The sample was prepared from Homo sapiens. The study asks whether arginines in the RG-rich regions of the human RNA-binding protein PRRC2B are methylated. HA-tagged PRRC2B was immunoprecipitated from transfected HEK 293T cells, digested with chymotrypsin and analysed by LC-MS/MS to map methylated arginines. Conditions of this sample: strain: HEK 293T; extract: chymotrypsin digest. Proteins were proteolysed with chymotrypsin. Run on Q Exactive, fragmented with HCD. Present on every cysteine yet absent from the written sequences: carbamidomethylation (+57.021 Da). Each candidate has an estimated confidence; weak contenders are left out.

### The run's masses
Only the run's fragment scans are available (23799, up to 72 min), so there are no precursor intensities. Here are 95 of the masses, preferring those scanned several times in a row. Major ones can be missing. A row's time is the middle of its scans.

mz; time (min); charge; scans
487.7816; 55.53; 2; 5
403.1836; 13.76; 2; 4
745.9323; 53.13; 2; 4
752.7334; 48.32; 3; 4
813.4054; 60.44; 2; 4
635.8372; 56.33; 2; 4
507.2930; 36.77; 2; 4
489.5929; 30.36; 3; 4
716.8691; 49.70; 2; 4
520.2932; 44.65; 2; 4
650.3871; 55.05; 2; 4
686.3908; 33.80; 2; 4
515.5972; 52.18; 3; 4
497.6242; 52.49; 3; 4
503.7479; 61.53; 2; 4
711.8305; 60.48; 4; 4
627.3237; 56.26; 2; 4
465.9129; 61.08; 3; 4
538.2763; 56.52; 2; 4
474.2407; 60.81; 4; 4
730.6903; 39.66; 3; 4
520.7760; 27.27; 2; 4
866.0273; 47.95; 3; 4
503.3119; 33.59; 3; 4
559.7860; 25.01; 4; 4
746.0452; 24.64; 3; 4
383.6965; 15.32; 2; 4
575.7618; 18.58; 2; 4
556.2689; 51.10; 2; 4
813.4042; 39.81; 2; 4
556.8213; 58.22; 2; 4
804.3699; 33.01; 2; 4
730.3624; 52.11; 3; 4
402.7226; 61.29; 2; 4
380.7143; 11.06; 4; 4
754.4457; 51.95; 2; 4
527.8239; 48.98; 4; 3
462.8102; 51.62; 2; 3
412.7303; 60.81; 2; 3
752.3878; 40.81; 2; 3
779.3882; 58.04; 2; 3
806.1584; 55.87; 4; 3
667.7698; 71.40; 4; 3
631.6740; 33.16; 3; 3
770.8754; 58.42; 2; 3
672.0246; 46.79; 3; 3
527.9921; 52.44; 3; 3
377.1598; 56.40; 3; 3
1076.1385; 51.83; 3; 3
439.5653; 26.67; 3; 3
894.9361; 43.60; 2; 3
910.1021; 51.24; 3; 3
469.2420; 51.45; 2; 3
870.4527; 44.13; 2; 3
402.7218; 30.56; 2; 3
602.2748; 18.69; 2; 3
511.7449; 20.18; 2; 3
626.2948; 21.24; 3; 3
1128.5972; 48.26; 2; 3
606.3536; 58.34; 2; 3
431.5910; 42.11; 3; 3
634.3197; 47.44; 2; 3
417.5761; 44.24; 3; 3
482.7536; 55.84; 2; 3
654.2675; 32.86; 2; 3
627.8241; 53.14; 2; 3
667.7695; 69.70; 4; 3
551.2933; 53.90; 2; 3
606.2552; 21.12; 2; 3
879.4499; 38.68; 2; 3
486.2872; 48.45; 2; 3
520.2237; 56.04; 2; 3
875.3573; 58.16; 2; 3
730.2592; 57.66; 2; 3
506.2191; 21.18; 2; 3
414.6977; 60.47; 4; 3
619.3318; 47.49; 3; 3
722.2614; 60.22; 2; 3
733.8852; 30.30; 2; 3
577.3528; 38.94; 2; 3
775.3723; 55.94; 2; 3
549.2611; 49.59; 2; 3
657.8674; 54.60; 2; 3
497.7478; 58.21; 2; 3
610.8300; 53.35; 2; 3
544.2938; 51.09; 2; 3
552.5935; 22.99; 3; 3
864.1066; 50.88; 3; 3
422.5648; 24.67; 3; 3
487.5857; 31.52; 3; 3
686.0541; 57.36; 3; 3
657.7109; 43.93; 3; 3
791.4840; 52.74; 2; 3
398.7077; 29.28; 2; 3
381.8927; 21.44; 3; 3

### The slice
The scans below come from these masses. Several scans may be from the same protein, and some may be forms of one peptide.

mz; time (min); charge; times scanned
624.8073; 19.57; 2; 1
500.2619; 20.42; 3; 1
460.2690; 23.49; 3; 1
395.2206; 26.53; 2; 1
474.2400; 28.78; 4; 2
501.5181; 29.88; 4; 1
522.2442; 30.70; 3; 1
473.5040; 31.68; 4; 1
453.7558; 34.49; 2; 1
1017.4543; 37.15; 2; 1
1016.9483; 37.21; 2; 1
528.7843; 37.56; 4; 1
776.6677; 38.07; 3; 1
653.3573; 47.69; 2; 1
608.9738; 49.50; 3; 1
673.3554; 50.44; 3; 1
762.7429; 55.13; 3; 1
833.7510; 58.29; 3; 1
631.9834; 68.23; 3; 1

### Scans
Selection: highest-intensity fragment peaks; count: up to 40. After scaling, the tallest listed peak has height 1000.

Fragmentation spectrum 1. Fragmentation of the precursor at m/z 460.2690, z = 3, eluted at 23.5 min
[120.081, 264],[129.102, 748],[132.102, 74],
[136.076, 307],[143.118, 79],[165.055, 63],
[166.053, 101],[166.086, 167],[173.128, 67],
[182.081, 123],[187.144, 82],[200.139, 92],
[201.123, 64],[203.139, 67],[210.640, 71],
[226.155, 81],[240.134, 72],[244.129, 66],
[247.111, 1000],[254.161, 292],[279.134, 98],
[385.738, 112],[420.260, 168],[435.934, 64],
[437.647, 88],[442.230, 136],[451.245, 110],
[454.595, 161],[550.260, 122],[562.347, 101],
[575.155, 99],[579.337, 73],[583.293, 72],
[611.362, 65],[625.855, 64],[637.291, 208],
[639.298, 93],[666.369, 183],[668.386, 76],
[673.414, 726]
Marked peaks: y1 +F (166.086), y5 (639.298), y10(2+) (625.855), b2(2+) +KK (129.102), parent-17(3+) (454.595), imm(F) (120.081)
Proposed peptide: KKEKIIEDKTF
Confidence: likely

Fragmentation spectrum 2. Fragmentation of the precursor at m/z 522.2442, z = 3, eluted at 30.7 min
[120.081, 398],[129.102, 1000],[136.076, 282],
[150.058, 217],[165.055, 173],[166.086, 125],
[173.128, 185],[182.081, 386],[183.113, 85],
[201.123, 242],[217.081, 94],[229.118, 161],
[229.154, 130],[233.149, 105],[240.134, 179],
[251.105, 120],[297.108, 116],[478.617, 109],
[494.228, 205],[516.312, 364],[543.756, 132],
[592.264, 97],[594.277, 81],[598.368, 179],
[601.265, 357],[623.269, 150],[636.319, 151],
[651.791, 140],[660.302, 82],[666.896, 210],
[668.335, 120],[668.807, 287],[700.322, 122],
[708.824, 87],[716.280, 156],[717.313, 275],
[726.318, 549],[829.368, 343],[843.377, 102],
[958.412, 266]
Marked peaks: y1 +M (150.058), y2 +T (251.105), y4 +KD (494.228), y5 +E (623.269), y11(2+) (668.807), y12(2+) +D (726.318), b2 +ID (229.118), b6 (700.322), b7 +E (829.368), y12-18(2+) (717.313), a2 (201.123)
Proposed peptide: IDARDEELEKDTM
Confidence: near certain

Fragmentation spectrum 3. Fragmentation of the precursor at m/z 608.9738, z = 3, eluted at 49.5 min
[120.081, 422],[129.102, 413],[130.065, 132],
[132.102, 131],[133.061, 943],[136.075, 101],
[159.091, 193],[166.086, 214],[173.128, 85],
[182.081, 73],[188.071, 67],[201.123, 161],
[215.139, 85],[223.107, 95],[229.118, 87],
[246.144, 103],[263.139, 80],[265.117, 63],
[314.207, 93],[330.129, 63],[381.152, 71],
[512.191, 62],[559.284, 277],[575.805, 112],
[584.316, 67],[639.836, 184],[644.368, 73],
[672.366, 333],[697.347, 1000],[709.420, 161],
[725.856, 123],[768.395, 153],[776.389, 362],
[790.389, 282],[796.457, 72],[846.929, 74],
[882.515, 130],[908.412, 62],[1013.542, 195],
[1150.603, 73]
Marked peaks: y1 +N (133.061), y2 +L (246.144), b5 (559.284), b6 +L (672.366), b9 +PIM (1013.542), b10 +H (1150.603), b10(2+) (575.805), b11(2+) +Q (639.836), b12(2+) +D (697.347), b13(2+) +W (790.389), b14(2+) +L (846.929), y2-17 (229.118), a6 (644.368), int(HQD) (381.152), int(MHQD) (512.191), imm(W) (159.091)
Proposed peptide: RSVSELPIMHQDWLN
Confidence: near certain

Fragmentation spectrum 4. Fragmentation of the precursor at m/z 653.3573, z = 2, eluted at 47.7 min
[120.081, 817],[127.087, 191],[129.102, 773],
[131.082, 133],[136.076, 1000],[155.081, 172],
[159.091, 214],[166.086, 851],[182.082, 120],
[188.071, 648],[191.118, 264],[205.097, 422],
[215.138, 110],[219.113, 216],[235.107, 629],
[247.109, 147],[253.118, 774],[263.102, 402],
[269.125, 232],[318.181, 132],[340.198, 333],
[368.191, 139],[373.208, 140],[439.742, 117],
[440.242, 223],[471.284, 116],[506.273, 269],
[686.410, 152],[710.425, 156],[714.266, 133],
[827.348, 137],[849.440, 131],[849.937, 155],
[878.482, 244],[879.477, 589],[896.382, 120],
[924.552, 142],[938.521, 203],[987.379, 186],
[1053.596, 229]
Marked peaks: y1 +F (166.086), y2 +S (253.118), y8 (938.521), b2 +GP (155.081), b3 +N (269.125), b4 +V (368.191), b7 +TKI (710.425), b9 +TL (924.552), b10 +E (1053.596), y2-18 (235.107), a2 (127.087), a4 (340.198), imm(F) (120.081)
Proposed peptide: GPNVTKITLESF
Confidence: near certain

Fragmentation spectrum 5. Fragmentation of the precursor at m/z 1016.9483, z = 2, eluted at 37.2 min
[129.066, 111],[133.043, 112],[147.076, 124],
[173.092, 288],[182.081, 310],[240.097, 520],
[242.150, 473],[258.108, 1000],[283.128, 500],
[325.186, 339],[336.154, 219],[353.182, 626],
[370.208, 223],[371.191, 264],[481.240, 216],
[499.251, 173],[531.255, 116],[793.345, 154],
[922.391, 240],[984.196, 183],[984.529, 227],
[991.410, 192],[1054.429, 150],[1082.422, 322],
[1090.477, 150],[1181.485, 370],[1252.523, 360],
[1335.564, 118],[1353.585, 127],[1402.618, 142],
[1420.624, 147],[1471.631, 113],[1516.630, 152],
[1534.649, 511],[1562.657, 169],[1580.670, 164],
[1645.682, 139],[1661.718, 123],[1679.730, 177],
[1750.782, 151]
Marked peaks: y1 +Y (182.081), y2 +T (283.128), y13 (1534.649), b2 +EQ (258.108), b3 +I (371.191), b4 +Q (499.251), b8(2+) (481.240), b12 (1420.624), b13 +C (1580.670), b14 +V (1679.730), b15 +A (1750.782), y3-18 (336.154), y13-18 (1516.630), y14-17 (1645.682), b2-18 (240.097), b3-18 (353.182), b12-18 (1402.618), b13-18 (1562.657), b14-18 (1661.718), int(AT) (173.092), int(QI) (242.150), int(QIQ) (370.208), imm(C(cam)) (133.043)
Proposed peptide: EQIQPDLHTNDECVATY
Confidence: near certain

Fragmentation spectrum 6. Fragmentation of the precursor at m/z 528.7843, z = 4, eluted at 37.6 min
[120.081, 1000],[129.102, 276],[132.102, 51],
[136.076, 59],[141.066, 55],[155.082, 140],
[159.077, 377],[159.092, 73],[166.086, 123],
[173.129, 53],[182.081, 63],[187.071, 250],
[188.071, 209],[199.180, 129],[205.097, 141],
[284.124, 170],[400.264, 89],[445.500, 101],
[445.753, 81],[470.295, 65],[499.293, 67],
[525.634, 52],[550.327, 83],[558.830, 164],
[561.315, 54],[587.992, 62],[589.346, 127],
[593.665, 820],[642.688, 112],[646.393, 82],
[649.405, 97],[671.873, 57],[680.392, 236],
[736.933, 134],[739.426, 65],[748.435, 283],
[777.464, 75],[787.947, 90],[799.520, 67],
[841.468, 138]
Marked peaks: y1 +W (205.097), y6 (799.520), y6(2+) (400.264), y12(2+) (748.435), y12(3+) (499.293), y14(2+) +GE (841.468), y14(3+) (561.315), y15(3+) +P (593.665), y15(4+) (445.500), y16(3+) +F (642.688), b2 +DA (187.071), y12-18(2+) (739.426), a2 (159.077), int(PG) (155.082), int(PGE) (284.124), imm(F) (120.081), imm(W) (159.092), y15(4+) 13C (445.753)
Proposed peptide: DAFPGEPDKELNPKKKIW
Confidence: very likely

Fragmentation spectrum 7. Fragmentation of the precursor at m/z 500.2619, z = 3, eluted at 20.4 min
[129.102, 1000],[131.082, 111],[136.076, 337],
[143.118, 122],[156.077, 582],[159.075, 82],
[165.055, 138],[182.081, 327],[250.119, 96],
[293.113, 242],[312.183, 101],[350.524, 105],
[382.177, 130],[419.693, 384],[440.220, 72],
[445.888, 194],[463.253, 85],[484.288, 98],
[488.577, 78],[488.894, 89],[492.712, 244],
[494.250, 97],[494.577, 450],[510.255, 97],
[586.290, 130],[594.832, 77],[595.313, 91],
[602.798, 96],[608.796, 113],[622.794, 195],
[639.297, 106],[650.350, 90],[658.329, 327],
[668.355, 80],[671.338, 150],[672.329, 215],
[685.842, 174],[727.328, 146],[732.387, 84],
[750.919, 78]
Marked peaks: y1 +Y (182.081), y4 +AKE (510.255), y5 +E (639.297), y13(2+) (685.842), b8 (732.387), b12(2+) (594.832), y2-18 (293.113), b13-18(2+) (650.350), imm(Y) (136.076)
Proposed peptide: KGLGTSTSKEAKEY
Confidence: very likely

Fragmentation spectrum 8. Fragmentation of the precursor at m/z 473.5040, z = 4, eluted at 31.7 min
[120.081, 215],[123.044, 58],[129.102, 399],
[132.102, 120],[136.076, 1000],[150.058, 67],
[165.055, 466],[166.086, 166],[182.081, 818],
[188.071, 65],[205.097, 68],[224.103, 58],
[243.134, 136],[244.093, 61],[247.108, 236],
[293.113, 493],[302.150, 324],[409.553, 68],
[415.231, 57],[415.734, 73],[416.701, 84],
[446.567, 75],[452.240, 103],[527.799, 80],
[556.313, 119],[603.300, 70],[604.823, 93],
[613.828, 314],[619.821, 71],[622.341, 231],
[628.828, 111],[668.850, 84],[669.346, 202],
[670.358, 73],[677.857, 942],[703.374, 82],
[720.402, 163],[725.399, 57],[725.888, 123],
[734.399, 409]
Marked peaks: y1 +Y (182.081), b10(2+) (556.313), b11(2+) +D (613.828), b11(3+) (409.553), b12(2+) +Q (677.857), b12(3+) (452.240), b13(2+) +I (734.399), y2-18 (293.113), b11-18(2+) (604.823), b12-18(2+) (668.850), b12-17(2+) (669.346), b13-18(2+) (725.399), b13-17(2+) (725.888), int(LE) (243.134), int(DQ) (244.093), imm(Y) (136.076)
Proposed peptide: KRLEQKGAEADQIIEY
Confidence: very likely

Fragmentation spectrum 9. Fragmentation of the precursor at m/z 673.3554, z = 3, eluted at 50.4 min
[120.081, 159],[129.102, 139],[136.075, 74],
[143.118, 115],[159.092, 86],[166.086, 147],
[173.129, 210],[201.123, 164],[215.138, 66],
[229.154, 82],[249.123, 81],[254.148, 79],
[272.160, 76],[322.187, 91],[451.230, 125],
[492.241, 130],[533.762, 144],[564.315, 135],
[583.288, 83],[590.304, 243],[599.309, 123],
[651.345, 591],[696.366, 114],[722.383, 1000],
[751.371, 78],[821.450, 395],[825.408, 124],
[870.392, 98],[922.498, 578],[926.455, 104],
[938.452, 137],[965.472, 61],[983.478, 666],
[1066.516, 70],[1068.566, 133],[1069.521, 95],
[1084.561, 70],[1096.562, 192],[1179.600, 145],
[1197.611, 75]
Marked peaks: y1 +F (166.086), y2 +R (322.187), y3 +E (451.230), y4 +L (564.315), y5 +S (651.345), y6 +A (722.383), y7 +V (821.450), y8 +T (922.498), b6 (696.366), b7 +E (825.408), b8 +T (926.455), b9 +G (983.478), b9(2+) (492.241), b10 +I (1096.562), b11 +T (1197.611), b11(2+) (599.309), b9-18 (965.472), b11-18 (1179.600), b11-18(2+) (590.304), a10 (1068.566), int(TV-28) (173.129), int(TV) (201.123), int(IT) (215.138), int(TGI-18) (254.148), int(TGI) (272.160), imm(F) (120.081)
Proposed peptide: IPRDVDETGITVASLERF
Confidence: near certain

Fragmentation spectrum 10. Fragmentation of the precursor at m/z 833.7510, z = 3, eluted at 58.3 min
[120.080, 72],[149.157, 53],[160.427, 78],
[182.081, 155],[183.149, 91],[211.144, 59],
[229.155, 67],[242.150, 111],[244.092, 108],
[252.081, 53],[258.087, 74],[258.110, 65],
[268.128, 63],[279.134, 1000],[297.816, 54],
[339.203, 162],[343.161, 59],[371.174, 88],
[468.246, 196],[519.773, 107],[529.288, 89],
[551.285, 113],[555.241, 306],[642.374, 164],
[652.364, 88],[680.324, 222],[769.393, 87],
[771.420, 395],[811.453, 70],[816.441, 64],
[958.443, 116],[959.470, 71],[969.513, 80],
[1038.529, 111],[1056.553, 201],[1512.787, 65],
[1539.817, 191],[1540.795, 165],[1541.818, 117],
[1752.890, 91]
Marked peaks: y1 +Y (182.081), y2 +P (279.134), y8 (958.443), b4 (529.288), b5 +I (642.374), b6 +E (771.420), b8 +PT (969.513), b9 +S (1056.553), b13 (1539.817), b9-18 (1038.529), b9-18(2+) (519.773), int(LP-28) (183.149), int(LP) (211.144), int(LQ) (242.150), int(QE) (258.110), int(PLQ) (339.203), int(PCL) (371.174), int(PLQE) (468.246), int(PDPLQ) (551.285), int(PDPLQE) (680.324)
Proposed peptide: RQMIIEPTSPCLLPDPLQEPY selected as M+2
Confidence: toss-up
Also possible: RQMIIEPTSPCLLPDPLQ[+0.9840]EPY selected as M+1 (long shot)
Deamidation and a 13C precursor both add about 1 Da.

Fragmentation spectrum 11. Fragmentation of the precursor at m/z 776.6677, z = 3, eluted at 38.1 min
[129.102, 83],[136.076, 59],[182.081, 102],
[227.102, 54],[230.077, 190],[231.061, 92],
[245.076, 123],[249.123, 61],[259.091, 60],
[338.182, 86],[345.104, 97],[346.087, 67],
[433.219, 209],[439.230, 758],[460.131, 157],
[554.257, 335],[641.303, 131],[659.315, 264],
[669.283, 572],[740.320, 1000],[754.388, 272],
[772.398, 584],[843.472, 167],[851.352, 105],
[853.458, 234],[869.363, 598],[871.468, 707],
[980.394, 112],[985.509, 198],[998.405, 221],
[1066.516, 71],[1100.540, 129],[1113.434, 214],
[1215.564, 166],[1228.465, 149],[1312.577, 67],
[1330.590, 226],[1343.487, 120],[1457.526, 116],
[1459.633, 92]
Marked peaks: y1 +Y (182.081), y2 +R (338.182), y3 +T (439.230), y4 +D (554.257), y5 +D (669.283), y6 +A (740.320), y7 +E (869.363), y8 +E (998.405), y9 +D (1113.434), y10 +D (1228.465), y11 +D (1343.487), y12 +N (1457.526), b3 +EFR (433.219), b5 +PE (659.315), b6 +L (772.398), b7 +V (871.468), b8 +N (985.509), b9 +D (1100.540), b10 +D (1215.564), b11 +D (1330.590), b12 +E (1459.633), y7-18 (851.352), y8-18 (980.394), b5-18 (641.303), b6-18 (754.388), b7-18 (853.458), b11-18 (1312.577), a2 (249.123), a7 (843.472), int(PE) (227.102), int(ND) (230.077), int(DD) (231.061), int(DE) (245.076), int(EE) (259.091), int(NDD) (345.104), int(DDD) (346.087), int(NDDD) (460.131), imm(Y) (136.076)
Proposed peptide: EFRPELVNDDDEEADDTRY
Confidence: near certain

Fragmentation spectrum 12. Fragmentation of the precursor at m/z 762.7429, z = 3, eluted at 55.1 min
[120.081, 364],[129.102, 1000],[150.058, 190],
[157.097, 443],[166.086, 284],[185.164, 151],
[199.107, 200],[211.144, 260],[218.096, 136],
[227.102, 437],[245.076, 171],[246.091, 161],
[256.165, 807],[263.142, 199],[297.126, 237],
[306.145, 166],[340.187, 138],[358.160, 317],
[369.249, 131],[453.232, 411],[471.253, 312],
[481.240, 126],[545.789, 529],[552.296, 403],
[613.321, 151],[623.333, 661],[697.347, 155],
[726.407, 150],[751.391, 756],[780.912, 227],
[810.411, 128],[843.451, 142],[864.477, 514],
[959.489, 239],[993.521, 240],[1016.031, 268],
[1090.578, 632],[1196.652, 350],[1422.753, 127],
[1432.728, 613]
Marked peaks: y1 +F (166.086), y2 +M (297.126), y3 +R (453.232), y4 +V (552.296), y5 +A (623.333), y6 +Q (751.391), y7 +L (864.477), y8 +E (993.521), y9 +P (1090.578), y9(2+) (545.789), y13 (1432.728), y14(2+) +K (780.912), y17(2+) +DEI (959.489), y18(2+) +L (1016.031), b2 +GV (157.097), b3 +V (256.165), b4 +L (369.249), b6 +DE (613.321), b7 +I (726.407), b12 (1196.652), b14 +PE (1422.753), a2 (129.102), int(PE-28) (199.107), int(PE) (227.102), int(DE) (245.076), int(PEL) (340.187), int(LDE) (358.160), imm(F) (120.081)
Proposed peptide: GVVLDEIKPSSAPELQAVRMF
Confidence: near certain

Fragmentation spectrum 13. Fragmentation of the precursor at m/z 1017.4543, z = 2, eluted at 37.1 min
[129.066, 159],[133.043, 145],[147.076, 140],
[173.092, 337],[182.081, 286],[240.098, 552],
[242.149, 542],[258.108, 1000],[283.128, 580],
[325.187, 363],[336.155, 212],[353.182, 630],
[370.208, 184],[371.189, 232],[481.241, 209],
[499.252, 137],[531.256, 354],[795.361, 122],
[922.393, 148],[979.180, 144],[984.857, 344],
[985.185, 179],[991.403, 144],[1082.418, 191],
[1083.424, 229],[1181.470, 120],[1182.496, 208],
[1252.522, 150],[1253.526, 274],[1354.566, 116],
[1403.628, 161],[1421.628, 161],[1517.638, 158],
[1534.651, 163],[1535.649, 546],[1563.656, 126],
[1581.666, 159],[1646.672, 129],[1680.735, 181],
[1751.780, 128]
Compared with scan 5, the neutral mass is about 1.01 Da heavier. Shared peaks include scan 5's b2, b3, b4, b8(2+), y1 and y2. Moved by the same mass: scan 5's b12 to 1421.628, b13 to 1581.666, b14 to 1680.735, b15 to 1751.780, y13 to 1535.649.
Marked peaks: y1 +Y (182.081), y2 +T (283.128), y13 (1535.649), b2 +EQ (258.108), b3 +I (371.189), b4 +Q (499.252), b8(2+) (481.241), b12 (1421.628), b13 +C (1581.666), b14 +V (1680.735), b15 +A (1751.780), y3-18 (336.155), y13-18 (1517.638), y14-17 (1646.672), b2-18 (240.098), b3-18 (353.182), b12-18 (1403.628), b13-18 (1563.656), int(AT) (173.092), int(QI) (242.149), int(QIQ) (370.208), imm(C(cam)) (133.043)
Proposed peptide: EQIQPDLHTN[+0.9840]DECVATY
Confidence: likely
Also possible: EQIQPDLHTNDECVATY selected as M+1 (long shot)
Deamidation and a 13C precursor both add about 1 Da.

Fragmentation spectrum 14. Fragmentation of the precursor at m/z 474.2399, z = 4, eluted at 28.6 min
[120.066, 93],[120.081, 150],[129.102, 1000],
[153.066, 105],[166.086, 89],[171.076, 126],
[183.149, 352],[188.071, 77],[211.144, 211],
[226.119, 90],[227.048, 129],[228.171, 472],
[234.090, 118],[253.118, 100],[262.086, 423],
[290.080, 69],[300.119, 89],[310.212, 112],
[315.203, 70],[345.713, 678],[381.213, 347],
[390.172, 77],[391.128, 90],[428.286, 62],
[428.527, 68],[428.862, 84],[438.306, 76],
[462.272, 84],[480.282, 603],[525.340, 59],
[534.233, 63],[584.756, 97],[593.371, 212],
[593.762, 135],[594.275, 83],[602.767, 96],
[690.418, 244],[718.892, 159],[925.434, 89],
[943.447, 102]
Marked peaks: y1 +F (166.086), y2 +S (253.118), y3 +K (381.213), y4 +V (480.282), y5 +I (593.371), y6 +P (690.418), y6(2+) (345.713), b2 +TC (262.086), b3 +E (391.128), b11(2+) (602.767), y4-18 (462.272), b11-18(2+) (593.762), a2 (234.090), int(PI-28) (183.149), int(PI) (211.144), int(VK) (228.171), int(CE) (290.080), int(PIV) (310.212), int(VKS) (315.203), int(IVKS) (428.286), int(PIVK) (438.306), int(PIVKS) (525.340), imm(F) (120.081)
Proposed peptide: TCEATHKTSTSPIVKSF
Confidence: near certain

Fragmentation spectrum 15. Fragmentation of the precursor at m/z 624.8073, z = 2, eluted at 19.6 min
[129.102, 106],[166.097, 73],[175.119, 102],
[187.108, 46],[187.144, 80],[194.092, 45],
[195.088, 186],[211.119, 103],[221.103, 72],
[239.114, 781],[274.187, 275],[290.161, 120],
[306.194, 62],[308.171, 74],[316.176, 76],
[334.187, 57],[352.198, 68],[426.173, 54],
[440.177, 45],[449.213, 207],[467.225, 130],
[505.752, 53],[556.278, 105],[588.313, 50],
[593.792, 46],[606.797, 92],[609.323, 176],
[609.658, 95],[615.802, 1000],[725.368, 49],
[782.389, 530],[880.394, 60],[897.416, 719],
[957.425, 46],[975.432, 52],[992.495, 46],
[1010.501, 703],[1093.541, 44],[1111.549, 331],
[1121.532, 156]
Marked peaks: no assignments
Proposed peptide: unidentified

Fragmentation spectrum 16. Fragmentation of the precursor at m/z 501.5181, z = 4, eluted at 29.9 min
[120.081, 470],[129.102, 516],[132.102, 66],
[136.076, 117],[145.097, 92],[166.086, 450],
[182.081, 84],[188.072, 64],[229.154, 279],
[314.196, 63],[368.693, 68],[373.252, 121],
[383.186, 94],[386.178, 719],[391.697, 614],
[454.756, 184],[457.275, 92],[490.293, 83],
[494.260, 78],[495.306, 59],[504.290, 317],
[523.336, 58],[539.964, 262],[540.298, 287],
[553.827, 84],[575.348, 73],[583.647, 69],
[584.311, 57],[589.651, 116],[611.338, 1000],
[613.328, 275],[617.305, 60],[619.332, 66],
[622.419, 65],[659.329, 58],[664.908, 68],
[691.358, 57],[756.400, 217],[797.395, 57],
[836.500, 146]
Marked peaks: y1 +F (166.086), y4 +KEA (494.260), y6(2+) +CK (391.697), y14(3+) (539.964), b3 +NRD (386.178), b8(2+) (454.756), b9(2+) +V (504.290), b10(2+) +V (553.827), b11(2+) +D (611.338), b12(2+) +C (691.358), b15(3+) +KKE (589.651), b16(3+) +A (613.328), y6-17(2+) (383.186), int(KKEA) (457.275), int(PARVV) (523.336), imm(F) (120.081), y14(3+) 13C (540.298)
Proposed peptide: NRDPARVVVVDCKKEAF
Confidence: near certain

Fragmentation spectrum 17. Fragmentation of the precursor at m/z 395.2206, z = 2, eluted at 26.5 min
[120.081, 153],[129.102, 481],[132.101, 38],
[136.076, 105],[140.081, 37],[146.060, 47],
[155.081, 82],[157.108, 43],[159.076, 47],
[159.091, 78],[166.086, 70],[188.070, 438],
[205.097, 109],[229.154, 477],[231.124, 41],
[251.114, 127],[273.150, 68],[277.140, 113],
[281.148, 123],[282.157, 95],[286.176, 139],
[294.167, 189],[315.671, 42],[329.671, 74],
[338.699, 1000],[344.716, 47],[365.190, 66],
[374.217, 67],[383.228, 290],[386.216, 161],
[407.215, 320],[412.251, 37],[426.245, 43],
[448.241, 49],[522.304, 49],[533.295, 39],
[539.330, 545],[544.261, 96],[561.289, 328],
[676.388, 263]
Marked peaks: y1 +L (132.101), y2 +P (229.154), y3 +G (286.176), y4 +P (383.228), b3 +MKF (407.215), b5 +PG (561.289), b5(2+) (281.148), b6(2+) +P (329.671), b5-17 (544.261), parent-18(2+) (386.216), imm(F) (120.081)
Proposed peptide: MKFPGPL
Confidence: likely

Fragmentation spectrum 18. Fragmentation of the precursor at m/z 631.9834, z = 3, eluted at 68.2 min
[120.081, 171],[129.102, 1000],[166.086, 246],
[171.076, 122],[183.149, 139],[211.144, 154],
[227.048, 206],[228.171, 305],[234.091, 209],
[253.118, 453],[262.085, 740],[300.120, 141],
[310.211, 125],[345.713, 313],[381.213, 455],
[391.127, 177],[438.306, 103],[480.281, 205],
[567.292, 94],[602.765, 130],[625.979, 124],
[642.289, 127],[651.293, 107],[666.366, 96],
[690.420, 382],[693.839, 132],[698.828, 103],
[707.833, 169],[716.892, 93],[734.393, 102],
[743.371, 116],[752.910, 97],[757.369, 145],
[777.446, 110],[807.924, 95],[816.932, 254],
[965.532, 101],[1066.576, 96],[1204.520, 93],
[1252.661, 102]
Same neutral mass as scan 14, in a different charge state, but 40 min later. Shared peaks include that scan's b3, b11(2+), y1, y2, y3, y4, y6 and y6(2+).
Marked peaks: y1 +F (166.086), y2 +S (253.118), y3 +K (381.213), y4 +V (480.281), y6 +PI (690.420), y6(2+) (345.713), y7 +S (777.446), y9 +ST (965.532), y10 +T (1066.576), y12(2+) +HK (666.366), y13(2+) +T (716.892), y15(2+) +EA (816.932), b2 +TC (262.085), b3 +E (391.127), b11 (1204.520), b11(2+) (602.765), b12(2+) +P (651.293), b13(2+) +I (707.833), b14(2+) +V (757.369), y15-18(2+) (807.924), b12-18(2+) (642.289), b13-18(2+) (698.828), a2 (234.091), parent-18(3+) (625.979), int(PI-28) (183.149), int(PI) (211.144), int(VK) (228.171), int(PIV) (310.211), int(PIVK) (438.306), imm(F) (120.081)
Proposed peptide: TCEATHKTSTSPIVKSF
Confidence: near certain

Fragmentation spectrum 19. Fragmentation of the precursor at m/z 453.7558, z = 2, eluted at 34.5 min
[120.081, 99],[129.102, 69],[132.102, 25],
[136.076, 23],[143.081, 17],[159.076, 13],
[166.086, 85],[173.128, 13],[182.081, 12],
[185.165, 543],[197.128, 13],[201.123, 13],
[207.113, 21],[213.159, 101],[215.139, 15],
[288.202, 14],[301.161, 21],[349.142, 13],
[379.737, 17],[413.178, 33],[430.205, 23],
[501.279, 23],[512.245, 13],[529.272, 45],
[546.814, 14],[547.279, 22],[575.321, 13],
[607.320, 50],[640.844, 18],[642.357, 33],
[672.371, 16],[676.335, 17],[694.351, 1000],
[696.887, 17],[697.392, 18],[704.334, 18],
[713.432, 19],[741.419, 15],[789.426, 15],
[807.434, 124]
Marked peaks: y1 +F (166.086), y5 (607.320), y6 +S (694.351), y7 +I (807.434), b2 +VI (213.159), b6 (642.357), b7 +V (741.419), y6-18 (676.335), y7-18 (789.426), a2 (185.165), a7 (713.432), int(IS-28) (173.128), int(IS) (201.123), int(SGR) (301.161), int(SGRE) (430.205), imm(F) (120.081)
Proposed peptide: VISGREVF
Confidence: near certain

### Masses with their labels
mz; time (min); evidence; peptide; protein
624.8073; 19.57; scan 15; unknown; -
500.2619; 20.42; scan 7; KGLGTSTSKEAKEY; TOP2A
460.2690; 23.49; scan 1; KKEKIIEDKTF (uncertain); ZC3H15, if the peptide is right
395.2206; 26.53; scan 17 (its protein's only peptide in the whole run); MKFPGPL (uncertain); CCNI, if the peptide is right (rests on one peptide)
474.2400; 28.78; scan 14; TCEATHKTSTSPIVKSF; -
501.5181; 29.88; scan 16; NRDPARVVVVDCKKEAF; TIMM50
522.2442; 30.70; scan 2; IDARDEELEKDTM; ZC3H15
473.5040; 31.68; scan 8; KRLEQKGAEADQIIEY; AIMP1
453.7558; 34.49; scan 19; VISGREVF; ZC3H15
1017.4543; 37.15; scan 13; EQIQPDLHTN[+0.9840]DECVATY (uncertain); AIMP1
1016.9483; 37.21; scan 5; EQIQPDLHTNDECVATY; AIMP1
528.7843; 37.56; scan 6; DAFPGEPDKELNPKKKIW; AIMP1
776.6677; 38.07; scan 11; EFRPELVNDDDEEADDTRY; ZC3H15
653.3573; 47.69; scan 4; GPNVTKITLESF; ZC3H15
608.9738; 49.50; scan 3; RSVSELPIMHQDWLN; -
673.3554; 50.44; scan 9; IPRDVDETGITVASLERF; ZC3H15
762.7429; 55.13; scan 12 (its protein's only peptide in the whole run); GVVLDEIKPSSAPELQAVRMF; COPE (rests on one peptide)
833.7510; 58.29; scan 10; RQMIIEPTSPCLLPDPLQEPY selected as M+2 (uncertain); TIMM50
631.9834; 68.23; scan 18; TCEATHKTSTSPIVKSF; -

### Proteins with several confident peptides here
- Scans 2, 4, 9, 11 and 19: 5 peptides of Zinc finger CCCH domain-containing protein 15 (ZC3H15, Q8WU90). These scans cover residues 138-150, 244-255, 288-314 and 338-355 of its 426 residues. Scan 1 may belong here too.
- Scans 5, 6, 8 and 13: 3 peptides of Aminoacyl tRNA synthase complex-interacting multifunctional protein 1 (AIMP1, Q12904). These scans cover residues 9-24 and 254-288 of its 312 residues.
- Scans 10 and 16: 2 peptides of Mitochondrial import inner membrane translocase subunit TIM50 (TIMM50, Q3ZCQ8). These scans cover residues 123-143 and 238-254 of its 353 residues.